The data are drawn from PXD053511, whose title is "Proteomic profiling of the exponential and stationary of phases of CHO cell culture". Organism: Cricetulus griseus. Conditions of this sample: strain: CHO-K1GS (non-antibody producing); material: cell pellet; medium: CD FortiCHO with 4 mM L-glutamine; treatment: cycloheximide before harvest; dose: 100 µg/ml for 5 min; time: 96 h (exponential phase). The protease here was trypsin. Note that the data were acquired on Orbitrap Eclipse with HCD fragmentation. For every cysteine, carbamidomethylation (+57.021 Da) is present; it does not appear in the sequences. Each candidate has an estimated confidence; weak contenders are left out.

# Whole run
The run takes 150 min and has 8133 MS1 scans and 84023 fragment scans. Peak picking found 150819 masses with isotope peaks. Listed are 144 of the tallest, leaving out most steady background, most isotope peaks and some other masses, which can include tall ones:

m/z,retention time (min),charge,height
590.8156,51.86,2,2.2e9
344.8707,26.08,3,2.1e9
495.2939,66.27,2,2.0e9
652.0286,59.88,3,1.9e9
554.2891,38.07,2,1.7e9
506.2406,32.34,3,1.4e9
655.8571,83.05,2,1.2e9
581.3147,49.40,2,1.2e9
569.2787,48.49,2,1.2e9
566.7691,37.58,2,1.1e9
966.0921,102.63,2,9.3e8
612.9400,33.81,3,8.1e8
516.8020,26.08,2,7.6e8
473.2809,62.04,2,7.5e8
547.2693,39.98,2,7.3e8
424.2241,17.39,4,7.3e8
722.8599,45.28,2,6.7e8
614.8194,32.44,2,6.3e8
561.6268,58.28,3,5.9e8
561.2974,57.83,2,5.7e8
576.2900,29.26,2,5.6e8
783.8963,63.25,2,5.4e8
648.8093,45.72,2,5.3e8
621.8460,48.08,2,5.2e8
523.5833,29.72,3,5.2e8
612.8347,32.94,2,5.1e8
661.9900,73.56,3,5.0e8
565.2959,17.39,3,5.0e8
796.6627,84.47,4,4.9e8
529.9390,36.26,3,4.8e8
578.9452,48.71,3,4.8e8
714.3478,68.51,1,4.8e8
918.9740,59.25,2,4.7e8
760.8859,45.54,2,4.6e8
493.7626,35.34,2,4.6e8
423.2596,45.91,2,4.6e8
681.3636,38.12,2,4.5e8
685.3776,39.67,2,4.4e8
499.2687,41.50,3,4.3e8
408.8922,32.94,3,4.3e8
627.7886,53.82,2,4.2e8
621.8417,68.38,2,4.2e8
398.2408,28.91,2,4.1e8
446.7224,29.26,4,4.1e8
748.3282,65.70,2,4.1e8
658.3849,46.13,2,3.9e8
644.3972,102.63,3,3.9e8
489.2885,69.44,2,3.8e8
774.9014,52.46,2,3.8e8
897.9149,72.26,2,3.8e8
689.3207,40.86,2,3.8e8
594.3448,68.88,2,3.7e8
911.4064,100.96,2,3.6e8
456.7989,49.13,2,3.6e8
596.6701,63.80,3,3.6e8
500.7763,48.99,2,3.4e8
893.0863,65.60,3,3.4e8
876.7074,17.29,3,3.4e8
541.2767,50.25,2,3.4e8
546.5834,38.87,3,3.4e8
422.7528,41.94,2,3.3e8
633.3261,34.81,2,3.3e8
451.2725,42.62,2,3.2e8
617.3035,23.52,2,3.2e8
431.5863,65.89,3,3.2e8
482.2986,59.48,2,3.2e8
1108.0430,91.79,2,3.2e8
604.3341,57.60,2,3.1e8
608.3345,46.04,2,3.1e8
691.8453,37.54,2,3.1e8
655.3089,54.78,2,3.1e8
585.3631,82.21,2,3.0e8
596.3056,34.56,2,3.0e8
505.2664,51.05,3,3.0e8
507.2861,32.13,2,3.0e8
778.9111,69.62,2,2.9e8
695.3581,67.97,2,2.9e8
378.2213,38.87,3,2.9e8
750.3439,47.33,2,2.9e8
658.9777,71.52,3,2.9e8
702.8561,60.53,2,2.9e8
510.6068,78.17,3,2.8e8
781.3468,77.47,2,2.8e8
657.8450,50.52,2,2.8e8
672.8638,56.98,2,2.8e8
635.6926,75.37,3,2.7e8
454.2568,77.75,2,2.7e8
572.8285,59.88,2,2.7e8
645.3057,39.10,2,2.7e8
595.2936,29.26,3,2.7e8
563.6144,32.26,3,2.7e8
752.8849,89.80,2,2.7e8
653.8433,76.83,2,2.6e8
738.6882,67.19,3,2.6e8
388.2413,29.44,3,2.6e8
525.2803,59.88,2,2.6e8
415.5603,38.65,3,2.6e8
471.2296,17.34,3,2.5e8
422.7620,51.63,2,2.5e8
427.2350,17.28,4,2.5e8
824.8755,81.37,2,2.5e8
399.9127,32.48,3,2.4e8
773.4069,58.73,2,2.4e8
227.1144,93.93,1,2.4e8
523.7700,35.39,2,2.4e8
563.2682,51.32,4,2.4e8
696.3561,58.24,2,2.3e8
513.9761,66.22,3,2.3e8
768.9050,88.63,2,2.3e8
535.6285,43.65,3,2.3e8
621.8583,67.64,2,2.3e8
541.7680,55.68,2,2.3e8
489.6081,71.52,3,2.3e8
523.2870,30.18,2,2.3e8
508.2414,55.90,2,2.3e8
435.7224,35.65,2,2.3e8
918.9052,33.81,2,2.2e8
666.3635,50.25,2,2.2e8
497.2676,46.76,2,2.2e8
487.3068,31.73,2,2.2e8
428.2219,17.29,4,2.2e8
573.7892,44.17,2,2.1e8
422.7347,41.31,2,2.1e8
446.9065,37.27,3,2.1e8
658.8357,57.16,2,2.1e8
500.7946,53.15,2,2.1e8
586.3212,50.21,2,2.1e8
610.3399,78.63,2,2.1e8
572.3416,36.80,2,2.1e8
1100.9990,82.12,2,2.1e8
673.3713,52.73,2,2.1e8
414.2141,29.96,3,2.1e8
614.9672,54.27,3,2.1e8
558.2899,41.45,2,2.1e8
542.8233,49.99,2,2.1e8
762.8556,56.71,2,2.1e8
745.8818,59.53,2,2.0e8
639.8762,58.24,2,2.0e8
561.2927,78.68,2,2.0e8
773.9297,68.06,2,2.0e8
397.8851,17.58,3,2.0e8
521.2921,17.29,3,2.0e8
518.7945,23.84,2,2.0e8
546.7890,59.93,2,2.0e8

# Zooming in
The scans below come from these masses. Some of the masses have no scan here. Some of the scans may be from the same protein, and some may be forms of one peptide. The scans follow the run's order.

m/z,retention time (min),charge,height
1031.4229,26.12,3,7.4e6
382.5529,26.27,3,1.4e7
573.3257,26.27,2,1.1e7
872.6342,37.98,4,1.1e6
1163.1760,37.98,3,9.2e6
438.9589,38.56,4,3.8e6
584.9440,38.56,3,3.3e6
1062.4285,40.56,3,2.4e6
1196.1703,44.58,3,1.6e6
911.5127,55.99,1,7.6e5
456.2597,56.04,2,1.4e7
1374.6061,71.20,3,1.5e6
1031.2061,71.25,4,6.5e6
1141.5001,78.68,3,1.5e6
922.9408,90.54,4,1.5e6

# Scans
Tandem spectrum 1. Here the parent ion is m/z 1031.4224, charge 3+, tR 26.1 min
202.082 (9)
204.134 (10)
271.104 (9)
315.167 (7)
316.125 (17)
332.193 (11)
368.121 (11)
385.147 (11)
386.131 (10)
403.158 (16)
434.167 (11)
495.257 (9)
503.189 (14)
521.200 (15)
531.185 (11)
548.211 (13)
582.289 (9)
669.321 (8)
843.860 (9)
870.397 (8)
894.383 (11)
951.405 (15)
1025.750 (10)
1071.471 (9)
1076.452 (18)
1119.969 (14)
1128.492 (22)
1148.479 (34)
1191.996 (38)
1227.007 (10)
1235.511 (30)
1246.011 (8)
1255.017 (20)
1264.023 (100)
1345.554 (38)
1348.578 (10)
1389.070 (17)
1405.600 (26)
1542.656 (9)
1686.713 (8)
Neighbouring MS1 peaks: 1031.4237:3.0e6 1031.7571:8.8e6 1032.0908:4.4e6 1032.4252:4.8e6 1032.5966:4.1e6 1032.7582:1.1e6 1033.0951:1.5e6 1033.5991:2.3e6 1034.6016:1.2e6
Ranked matches:
* SGGNSYGSSGSSYNTGSHGGYGGGSGGSSSYQGK, 0.99
Source protein: Interleukin enhancer-binding factor 3 isoform X1 (Ilf3, A0A9J7FV24)
Fragment matches:
- 202.082: b3
- 204.134: y2
- 315.167: y3-NH3
- 316.125: b4
- 332.193: y3
- 385.147: b5-H2O
- 386.131: b5-NH3
- 403.158: b5
- 495.257: y4
- 548.211: b6-H2O
- 582.289: y5
- 669.321: y6
- 843.860: y19++
- 870.397: y9
- 894.383: y20++
- 951.405: y21++
- 1025.750: precursor-NH3+++
- 1071.471: y12
- 1076.452: y23++
- 1119.969: y24++
- 1128.492: y13
- 1148.479: y25++
- 1191.996: y26++
- 1227.007: y27-NH3++
- 1235.511: y27++
- 1255.017: y28-H2O++
- 1264.023: y28++
- 1345.554: y29++
- 1348.578: y15
- 1389.070: y30++
- 1405.600: y16
- 1542.656: y17
- 1686.713: y19

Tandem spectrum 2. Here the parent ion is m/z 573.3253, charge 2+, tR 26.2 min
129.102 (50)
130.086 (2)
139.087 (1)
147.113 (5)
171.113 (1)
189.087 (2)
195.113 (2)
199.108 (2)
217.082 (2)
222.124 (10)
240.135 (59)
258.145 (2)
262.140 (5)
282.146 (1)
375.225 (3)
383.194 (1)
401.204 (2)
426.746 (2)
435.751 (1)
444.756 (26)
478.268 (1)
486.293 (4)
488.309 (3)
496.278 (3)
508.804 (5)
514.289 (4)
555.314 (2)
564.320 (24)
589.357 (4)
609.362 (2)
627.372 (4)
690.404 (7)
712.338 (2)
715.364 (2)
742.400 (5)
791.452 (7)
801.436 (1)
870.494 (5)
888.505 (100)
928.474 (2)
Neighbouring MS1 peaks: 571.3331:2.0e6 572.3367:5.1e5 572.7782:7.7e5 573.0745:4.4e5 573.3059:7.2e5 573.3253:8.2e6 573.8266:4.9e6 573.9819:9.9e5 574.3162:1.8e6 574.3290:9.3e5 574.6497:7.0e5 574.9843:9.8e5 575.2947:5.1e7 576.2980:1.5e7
Ranked matches:
* EKPTTTLLDK, 0.99
Source protein: Interleukin enhancer-binding factor 3 isoform X1 (Ilf3, A0A9J7FV24)
Fragment matches:
- 129.102: y1-H2O
- 130.086: y1-NH3
- 147.113: y1
- 171.113: internal PT-CO
- 199.108: internal PT
- 240.135: b2-H2O
- 258.145: b2
- 262.140: y2
- 375.225: y3
- 401.204: internal PTTT
- 435.751: y8-H2O++
- 444.756: y8++
- 488.309: y4
- 508.804: y9++
- 514.289: internal PTTTL
- 564.320: precursor-H2O++
- 589.357: y5
- 627.372: internal PTTTLL
- 690.404: y6
- 791.452: y7
- 870.494: y8-H2O
- 888.505: y8

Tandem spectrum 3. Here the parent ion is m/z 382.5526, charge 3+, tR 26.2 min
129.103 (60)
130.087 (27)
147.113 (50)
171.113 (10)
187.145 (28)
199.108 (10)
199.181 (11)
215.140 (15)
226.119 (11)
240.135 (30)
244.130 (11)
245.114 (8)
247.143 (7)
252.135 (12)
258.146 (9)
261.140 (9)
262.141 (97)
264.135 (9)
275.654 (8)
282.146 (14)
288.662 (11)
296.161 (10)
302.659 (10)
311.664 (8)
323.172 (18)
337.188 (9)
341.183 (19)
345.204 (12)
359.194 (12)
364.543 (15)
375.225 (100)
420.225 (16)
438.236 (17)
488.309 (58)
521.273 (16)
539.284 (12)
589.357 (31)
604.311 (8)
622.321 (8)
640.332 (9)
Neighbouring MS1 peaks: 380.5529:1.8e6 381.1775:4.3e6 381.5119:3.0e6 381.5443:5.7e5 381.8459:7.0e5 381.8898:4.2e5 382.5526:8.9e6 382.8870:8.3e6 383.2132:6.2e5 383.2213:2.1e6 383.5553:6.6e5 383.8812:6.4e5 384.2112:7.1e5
The same neutral mass as scan 2, in a different charge state and at about the same time. Recurring here: scan 2's b2, y1, y2, y3, y4 and y5.
Ranked matches:
* EKPTTTLLDK, 0.99
Source protein: Interleukin enhancer-binding factor 3 isoform X1 (Ilf3, A0A9J7FV24)
Fragment matches:
- 129.103: y1-H2O
- 130.087: y1-NH3
- 147.113: y1
- 171.113: internal PT-CO
- 187.145: internal TL-CO
- 199.108: internal PT
- 215.140: internal TL
- 240.135: b2-H2O
- 244.130: y2-H2O
- 245.114: y2-NH3
- 258.146: b2
- 262.141: y2
- 337.188: b3-H2O
- 375.225: y3
- 438.236: b4-H2O
- 488.309: y4
- 539.284: b5-H2O
- 589.357: y5
- 640.332: b6-H2O

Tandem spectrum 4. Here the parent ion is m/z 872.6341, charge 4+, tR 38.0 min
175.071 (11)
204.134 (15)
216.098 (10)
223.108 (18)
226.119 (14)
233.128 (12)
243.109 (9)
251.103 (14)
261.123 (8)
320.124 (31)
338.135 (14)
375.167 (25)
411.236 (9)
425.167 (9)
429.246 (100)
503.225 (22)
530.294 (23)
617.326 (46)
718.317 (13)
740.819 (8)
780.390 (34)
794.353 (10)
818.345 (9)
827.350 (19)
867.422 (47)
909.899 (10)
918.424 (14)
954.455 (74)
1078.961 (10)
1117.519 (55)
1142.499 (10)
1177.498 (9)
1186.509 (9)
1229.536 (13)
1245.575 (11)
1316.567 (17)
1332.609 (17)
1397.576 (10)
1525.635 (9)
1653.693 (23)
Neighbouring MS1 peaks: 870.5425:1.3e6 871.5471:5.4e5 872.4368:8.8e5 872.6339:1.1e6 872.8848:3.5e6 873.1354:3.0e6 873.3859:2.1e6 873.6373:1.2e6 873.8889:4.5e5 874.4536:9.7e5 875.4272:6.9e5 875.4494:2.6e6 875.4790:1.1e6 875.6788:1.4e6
Ranked matches:
* SSYSSGYQSHQGQQQPYNQSQYSSYSTPQGK, 0.99
Source protein: Interleukin enhancer-binding factor 3 isoform X1 (Ilf3, A0A9J7FV24)
Fragment matches:
- 175.071: b2
- 204.134: y2
- 216.098: internal QS
- 223.108: internal SY-CO
- 226.119: internal QP
- 233.128: internal PY-CO
- 243.109: internal NQ
- 251.103: internal SY
- 261.123: internal PY
- 320.124: b3-H2O
- 338.135: b3
- 375.167: internal PYN
- 411.236: y4-H2O
- 425.167: b4
- 429.246: y4
- 503.225: internal QPYN
- 530.294: y5
- 617.326: y6
- 718.317: internal PYNQSQ
- 780.390: y7
- 818.345: b15-H2O++
- 827.350: b15++
- 867.422: y8
- 954.455: y9
- 1117.519: y10
- 1177.498: b21-NH3++
- 1245.575: y11
- 1332.609: y12
- 1397.576: b13
- 1525.635: b14
- 1653.693: b15

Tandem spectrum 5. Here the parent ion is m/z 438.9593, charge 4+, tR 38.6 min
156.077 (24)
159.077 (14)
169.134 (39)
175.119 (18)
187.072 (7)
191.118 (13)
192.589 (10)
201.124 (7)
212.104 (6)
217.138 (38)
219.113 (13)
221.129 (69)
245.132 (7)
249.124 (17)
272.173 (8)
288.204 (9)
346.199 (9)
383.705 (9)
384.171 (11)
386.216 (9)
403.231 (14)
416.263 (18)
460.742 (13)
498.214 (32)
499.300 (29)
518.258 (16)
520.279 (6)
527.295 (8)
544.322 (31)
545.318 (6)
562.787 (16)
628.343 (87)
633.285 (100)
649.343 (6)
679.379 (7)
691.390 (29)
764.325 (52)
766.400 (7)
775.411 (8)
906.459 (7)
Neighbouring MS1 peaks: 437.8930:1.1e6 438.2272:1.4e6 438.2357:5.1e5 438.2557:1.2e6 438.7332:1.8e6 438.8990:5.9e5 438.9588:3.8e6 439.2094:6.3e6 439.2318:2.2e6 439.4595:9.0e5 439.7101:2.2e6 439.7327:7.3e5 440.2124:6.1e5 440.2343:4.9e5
Ranked matches:
* FAAKPHNPGFGMGGPMH, 0.90
Source protein: Interleukin enhancer-binding factor 3 isoform X1 (Ilf3, A0A9J7FV24)
Fragment matches:
- 156.077: y1
- 191.118: a2
- 192.589: y3++
- 219.113: b2
- 383.705: b7++
- 384.171: y3
- 460.742: b9++
- 498.214: y5
- 562.787: b11++
- 766.400: b7

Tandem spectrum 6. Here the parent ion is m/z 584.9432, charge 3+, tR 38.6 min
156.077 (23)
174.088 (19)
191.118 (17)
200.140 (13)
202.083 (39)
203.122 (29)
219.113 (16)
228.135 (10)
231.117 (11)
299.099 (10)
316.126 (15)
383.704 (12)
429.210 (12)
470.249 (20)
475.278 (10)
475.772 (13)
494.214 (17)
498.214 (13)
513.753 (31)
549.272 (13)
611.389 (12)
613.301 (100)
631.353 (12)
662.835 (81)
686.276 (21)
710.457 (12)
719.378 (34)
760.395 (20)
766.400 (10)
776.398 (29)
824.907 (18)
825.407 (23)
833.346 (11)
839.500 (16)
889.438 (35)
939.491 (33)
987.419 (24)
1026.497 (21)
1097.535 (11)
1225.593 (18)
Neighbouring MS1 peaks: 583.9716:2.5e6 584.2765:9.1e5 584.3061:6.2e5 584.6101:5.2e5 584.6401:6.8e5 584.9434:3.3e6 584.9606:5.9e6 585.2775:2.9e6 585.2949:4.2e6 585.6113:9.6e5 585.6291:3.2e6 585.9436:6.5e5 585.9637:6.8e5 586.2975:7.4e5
Same neutral mass as scan 5, at another charge and at about the same time. Shared peaks include that scan's b2, b7, b7++, y1 and y5.
Ranked matches:
* FAAKPHNPGFGMGGPMH, 0.90
Source protein: Interleukin enhancer-binding factor 3 isoform X1 (Ilf3, A0A9J7FV24)
Fragment matches:
- 156.077: y1
- 191.118: a2
- 219.113: b2
- 383.704: b7++
- 494.214: y10++
- 498.214: y5
- 686.276: y7
- 766.400: b7
- 833.346: y8
- 987.419: y10

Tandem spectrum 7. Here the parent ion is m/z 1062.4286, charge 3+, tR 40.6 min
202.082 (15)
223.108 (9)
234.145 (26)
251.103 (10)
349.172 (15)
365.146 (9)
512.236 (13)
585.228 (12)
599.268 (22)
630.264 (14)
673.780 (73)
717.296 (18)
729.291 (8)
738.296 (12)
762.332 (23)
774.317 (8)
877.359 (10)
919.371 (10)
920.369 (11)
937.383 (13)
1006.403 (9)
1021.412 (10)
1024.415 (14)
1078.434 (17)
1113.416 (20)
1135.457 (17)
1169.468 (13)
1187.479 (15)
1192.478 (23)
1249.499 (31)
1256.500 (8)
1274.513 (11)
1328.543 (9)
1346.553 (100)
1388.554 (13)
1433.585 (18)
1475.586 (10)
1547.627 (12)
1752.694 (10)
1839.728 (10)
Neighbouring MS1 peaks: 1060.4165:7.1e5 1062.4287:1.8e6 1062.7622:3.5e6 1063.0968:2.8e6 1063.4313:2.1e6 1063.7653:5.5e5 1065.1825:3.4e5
Ranked matches:
* GYSHGQGSYSYSNSYNSPGGGGGSDYSYDSK, 0.99
Source protein: Interleukin enhancer-binding factor 3 isoform X1 (Ilf3, A0A9J7FV24)
Fragment matches:
- 202.082: internal SN
- 223.108: internal YS-CO
- 234.145: y2
- 251.103: internal YS
- 349.172: y3
- 365.146: internal YSN
- 512.236: y4
- 599.268: y5
- 630.264: b6
- 673.780: y14++
- 717.296: y15++
- 729.291: b14-H2O++
- 738.296: b14++
- 762.332: y6
- 774.317: b8
- 877.359: y7
- 919.371: b9-H2O
- 920.369: b17++
- 937.383: b9
- 1006.403: b10-H2O
- 1021.412: y9
- 1024.415: b10
- 1078.434: y10
- 1135.457: y11
- 1169.468: b11-H2O
- 1187.479: b11
- 1192.478: y12
- 1249.499: y13
- 1256.500: b12-H2O
- 1274.513: b12
- 1328.543: y14-H2O
- 1346.553: y14
- 1388.554: b13
- 1433.585: y15
- 1475.586: b14
- 1547.627: y16
- 1752.694: b16
- 1839.728: b17

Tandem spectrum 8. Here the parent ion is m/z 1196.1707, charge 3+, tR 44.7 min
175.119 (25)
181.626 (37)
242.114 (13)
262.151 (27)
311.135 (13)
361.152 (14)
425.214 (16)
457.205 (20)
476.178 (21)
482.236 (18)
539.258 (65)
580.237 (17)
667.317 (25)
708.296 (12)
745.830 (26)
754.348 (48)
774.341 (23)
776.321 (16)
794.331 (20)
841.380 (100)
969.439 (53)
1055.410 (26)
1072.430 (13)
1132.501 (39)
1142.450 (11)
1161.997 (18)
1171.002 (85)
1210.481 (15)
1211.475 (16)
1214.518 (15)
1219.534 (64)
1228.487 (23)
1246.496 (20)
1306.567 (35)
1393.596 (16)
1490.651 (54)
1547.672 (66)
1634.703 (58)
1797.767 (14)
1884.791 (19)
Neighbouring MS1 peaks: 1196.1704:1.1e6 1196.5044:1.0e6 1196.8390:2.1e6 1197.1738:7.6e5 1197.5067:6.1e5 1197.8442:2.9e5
Ranked matches:
* QGGYSSQSNYSSPGSSQSYSGPSSSYQSSQGGYSR, 0.99
Source protein: Interleukin enhancer-binding factor 3 isoform X1 (Ilf3, A0A9J7FV24)
Fragment matches:
- 175.119: y1
- 242.114: internal SPG
- 262.151: y2
- 425.214: y3
- 457.205: internal PGSSQ
- 476.178: b5-NH3
- 482.236: y4
- 539.258: y5
- 580.237: b6
- 667.317: y6
- 708.296: b7
- 745.830: y14++
- 754.348: y7
- 774.341: y15++
- 841.380: y8
- 969.439: y9
- 1055.410: b10-NH3
- 1072.430: b10
- 1132.501: y10
- 1161.997: y23-H2O++
- 1171.002: y23++
- 1214.518: y24++
- 1219.534: y11
- 1228.487: b12-H2O
- 1246.496: b12
- 1306.567: y12
- 1393.596: y13
- 1490.651: y14
- 1547.672: y15
- 1634.703: y16
- 1797.767: y17
- 1884.791: y18

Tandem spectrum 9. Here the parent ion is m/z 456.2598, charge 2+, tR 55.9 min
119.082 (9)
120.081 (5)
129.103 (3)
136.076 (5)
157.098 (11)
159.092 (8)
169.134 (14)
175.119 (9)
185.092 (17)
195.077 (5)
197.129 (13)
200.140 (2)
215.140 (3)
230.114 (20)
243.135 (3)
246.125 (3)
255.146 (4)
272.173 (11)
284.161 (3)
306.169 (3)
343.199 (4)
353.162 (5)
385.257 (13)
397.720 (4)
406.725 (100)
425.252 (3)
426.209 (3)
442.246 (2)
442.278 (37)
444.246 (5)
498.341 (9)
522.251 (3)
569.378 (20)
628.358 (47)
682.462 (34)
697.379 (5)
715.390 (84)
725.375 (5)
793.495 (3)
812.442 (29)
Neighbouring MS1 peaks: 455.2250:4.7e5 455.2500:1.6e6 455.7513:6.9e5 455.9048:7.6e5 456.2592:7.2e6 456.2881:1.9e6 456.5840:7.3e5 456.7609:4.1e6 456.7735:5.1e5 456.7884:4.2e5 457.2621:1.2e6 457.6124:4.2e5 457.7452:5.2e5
Ranked matches:
* VPSWGPLR, 0.95
Source protein: Interleukin enhancer-binding factor 3 isoform X1 (Ilf3, A0A9J7FV24)
Fragment matches:
- 157.098: internal PS-CO
- 159.092: imm. W
- 169.134: a2
- 175.119: y1
- 185.092: internal PS
- 197.129: b2
- 284.161: b3
- 306.169: y5-NH3++
- 385.257: y3
- 397.720: y7-H2O++
- 406.725: y7++
- 425.252: y4-NH3
- 442.278: y4
- 628.358: y5
- 697.379: y6-H2O
- 715.390: y6
- 812.442: y7

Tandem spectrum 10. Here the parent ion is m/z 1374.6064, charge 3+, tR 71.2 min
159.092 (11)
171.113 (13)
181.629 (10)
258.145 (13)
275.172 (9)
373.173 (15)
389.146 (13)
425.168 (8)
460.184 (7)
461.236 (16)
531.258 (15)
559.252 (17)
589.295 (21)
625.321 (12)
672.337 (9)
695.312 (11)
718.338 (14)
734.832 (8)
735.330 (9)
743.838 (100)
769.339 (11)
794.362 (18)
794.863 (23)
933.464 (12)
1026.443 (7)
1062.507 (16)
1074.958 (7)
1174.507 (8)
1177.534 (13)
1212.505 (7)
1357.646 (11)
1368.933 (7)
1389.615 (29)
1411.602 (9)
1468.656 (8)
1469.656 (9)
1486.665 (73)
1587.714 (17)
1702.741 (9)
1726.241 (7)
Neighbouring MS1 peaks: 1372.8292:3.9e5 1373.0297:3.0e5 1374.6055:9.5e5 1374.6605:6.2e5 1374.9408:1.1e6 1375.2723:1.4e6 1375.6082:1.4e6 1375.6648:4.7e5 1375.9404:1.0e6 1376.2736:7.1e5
Ranked matches:
* AVSDWIDEQEKGSSELAEAENMDTPPDDESKEGAGEQK, 0.90
Source protein: Interleukin enhancer-binding factor 3 isoform X1 (Ilf3, A0A9J7FV24)
Fragment matches:
- 159.092: imm. W
- 171.113: b2
- 258.145: b3
- 275.172: y2
- 373.173: b4
- 389.146: internal SDW
- 425.168: internal PPDD
- 461.236: y4
- 531.258: a5
- 559.252: b5
- 589.295: y6
- 672.337: b6
- 695.312: y13++
- 718.338: y7
- 734.832: y14-H2O++
- 735.330: y14-NH3++
- 743.838: y14++
- 794.362: y15++
- 794.863: y15++ 13C
- 933.464: y9
- 1062.507: y10
- 1174.507: y22++
- 1177.534: y11
- 1368.933: precursor-NH3+++
- 1389.615: y13
- 1468.656: y14-H2O
- 1469.656: y14-H2O 13C
- 1486.665: y14
- 1587.714: y15
- 1702.741: y16

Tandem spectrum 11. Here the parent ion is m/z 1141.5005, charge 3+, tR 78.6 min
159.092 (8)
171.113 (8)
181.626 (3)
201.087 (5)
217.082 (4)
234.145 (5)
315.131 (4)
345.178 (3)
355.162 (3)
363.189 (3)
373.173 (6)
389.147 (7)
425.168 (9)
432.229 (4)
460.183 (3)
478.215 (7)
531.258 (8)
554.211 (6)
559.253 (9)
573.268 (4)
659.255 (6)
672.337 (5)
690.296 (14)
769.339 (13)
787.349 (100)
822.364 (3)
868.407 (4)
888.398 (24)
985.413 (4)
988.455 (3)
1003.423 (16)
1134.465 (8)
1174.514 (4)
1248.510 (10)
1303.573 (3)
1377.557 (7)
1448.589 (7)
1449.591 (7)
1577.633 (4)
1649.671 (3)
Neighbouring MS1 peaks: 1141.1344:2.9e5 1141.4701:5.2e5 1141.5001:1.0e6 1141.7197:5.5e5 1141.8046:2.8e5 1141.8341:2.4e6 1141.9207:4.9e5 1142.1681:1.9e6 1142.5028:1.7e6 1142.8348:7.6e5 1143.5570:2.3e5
Against scan 10, this peptide measures about 699.32 Da lighter. The peaks in common include scan 10's b2, b4, b5 and b6. Shifted by that mass: that scan's y9 to 234.145 (y2 here), y10 to 363.189 (y3 here), y11 to 478.215 (y4 here), y13 to 690.296 (y6 here), y15 to 888.398 (y8 here).
Ranked matches:
* AVSDWIDEQEKGSSELAEAENMDTPPDDESK, 0.99
Source protein: Interleukin enhancer-binding factor 3 isoform X1 (Ilf3, A0A9J7FV24)
Fragment matches:
- 159.092: imm. W
- 171.113: b2
- 201.087: internal AE
- 217.082: internal SE
- 234.145: y2
- 315.131: internal AEN
- 345.178: y3-H2O
- 355.162: b4-H2O
- 363.189: y3
- 373.173: b4
- 389.147: internal SDW
- 425.168: internal PPDD
- 478.215: y4
- 531.258: a5
- 554.211: internal PPDDE
- 559.253: b5
- 672.337: b6
- 690.296: y6
- 822.364: b15-H2O++
- 888.398: y8
- 985.413: y9-H2O
- 1003.423: y9
- 1134.465: y10
- 1248.510: y11
- 1377.557: y12
- 1448.589: y13
- 1449.591: y13 13C
- 1577.633: y14

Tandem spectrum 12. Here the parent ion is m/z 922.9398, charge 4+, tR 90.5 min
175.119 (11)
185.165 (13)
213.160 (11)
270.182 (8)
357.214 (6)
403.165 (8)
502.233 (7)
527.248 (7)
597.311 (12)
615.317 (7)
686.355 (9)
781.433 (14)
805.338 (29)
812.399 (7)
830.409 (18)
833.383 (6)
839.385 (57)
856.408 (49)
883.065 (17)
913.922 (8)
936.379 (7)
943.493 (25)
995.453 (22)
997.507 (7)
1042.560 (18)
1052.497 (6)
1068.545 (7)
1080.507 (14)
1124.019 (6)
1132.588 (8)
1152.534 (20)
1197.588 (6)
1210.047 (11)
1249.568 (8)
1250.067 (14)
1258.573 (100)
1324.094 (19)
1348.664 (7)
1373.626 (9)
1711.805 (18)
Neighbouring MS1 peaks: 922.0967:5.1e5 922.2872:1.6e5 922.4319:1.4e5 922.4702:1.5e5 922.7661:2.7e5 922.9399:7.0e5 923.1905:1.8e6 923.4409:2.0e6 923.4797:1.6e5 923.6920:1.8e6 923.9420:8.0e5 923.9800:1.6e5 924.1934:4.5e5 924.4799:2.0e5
Ranked matches:
* VLECLASGIVMPDGSGIYDPCEKEATDAIGHLDR, 0.99
Source protein: Interleukin enhancer-binding factor 3 isoform X1 (Ilf3, A0A9J7FV24)
Fragment matches:
- 175.119: y1
- 185.165: a2
- 213.160: b2
- 270.182: internal GIV
- 357.214: internal SGIV
- 403.165: internal LEC
- 502.233: b4
- 527.248: internal PDGSGI
- 597.311: y5
- 615.317: b5
- 686.355: b6
- 781.433: y7
- 812.399: b8-H2O
- 830.409: b8
- 839.385: y23+++
- 856.408: y15++
- 883.065: y24+++
- 913.922: y16++
- 943.493: b9
- 995.453: y17++
- 997.507: y9
- 1042.560: b10
- 1068.545: y10
- 1080.507: y19++
- 1124.019: y20++
- 1152.534: y21++
- 1197.588: y11
- 1210.047: y22++
- 1249.568: y23-H2O++
- 1250.067: y23-NH3++
- 1258.573: y23++
- 1324.094: y24++
- 1373.626: y25++
- 1711.805: y15

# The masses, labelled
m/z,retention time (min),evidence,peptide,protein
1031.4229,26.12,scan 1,SGGNSYGSSGSSYNTGSHGGYGGGSGGSSSYQGK,Ilf3
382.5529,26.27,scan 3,EKPTTTLLDK,Ilf3
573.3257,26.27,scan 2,EKPTTTLLDK,Ilf3
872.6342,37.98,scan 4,SSYSSGYQSHQGQQQPYNQSQYSSYSTPQGK,Ilf3
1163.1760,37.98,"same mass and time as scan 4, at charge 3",SSYSSGYQSHQGQQQPYNQSQYSSYSTPQGK,Ilf3
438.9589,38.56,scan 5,FAAKPHNPGFGMGGPMH,Ilf3
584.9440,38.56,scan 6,FAAKPHNPGFGMGGPMH,Ilf3
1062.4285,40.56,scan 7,GYSHGQGSYSYSNSYNSPGGGGGSDYSYDSK,Ilf3
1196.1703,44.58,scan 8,QGGYSSQSNYSSPGSSQSYSGPSSSYQSSQGGYSR,Ilf3
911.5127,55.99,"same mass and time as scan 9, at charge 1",VPSWGPLR,Ilf3
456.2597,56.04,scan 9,VPSWGPLR,Ilf3
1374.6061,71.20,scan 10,AVSDWIDEQEKGSSELAEAENMDTPPDDESKEGAGEQK,Ilf3
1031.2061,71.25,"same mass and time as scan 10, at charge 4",AVSDWIDEQEKGSSELAEAENMDTPPDDESKEGAGEQK,Ilf3
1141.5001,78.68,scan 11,AVSDWIDEQEKGSSELAEAENMDTPPDDESK,Ilf3
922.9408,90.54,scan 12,VLECLASGIVMPDGSGIYDPCEKEATDAIGHLDR,Ilf3

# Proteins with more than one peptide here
- Scans 1, 2, 3, 4, 5, 6, 7, 8, 9, 10, 11 and 12: 10 peptides of Interleukin enhancer-binding factor 3 isoform X1 (Ilf3, A0A9J7FV24). These scans cover residues 62-99, 136-145, 258-265, 293-326, 636-652, 766-796, 799-829 and 839-907 of its 918 residues.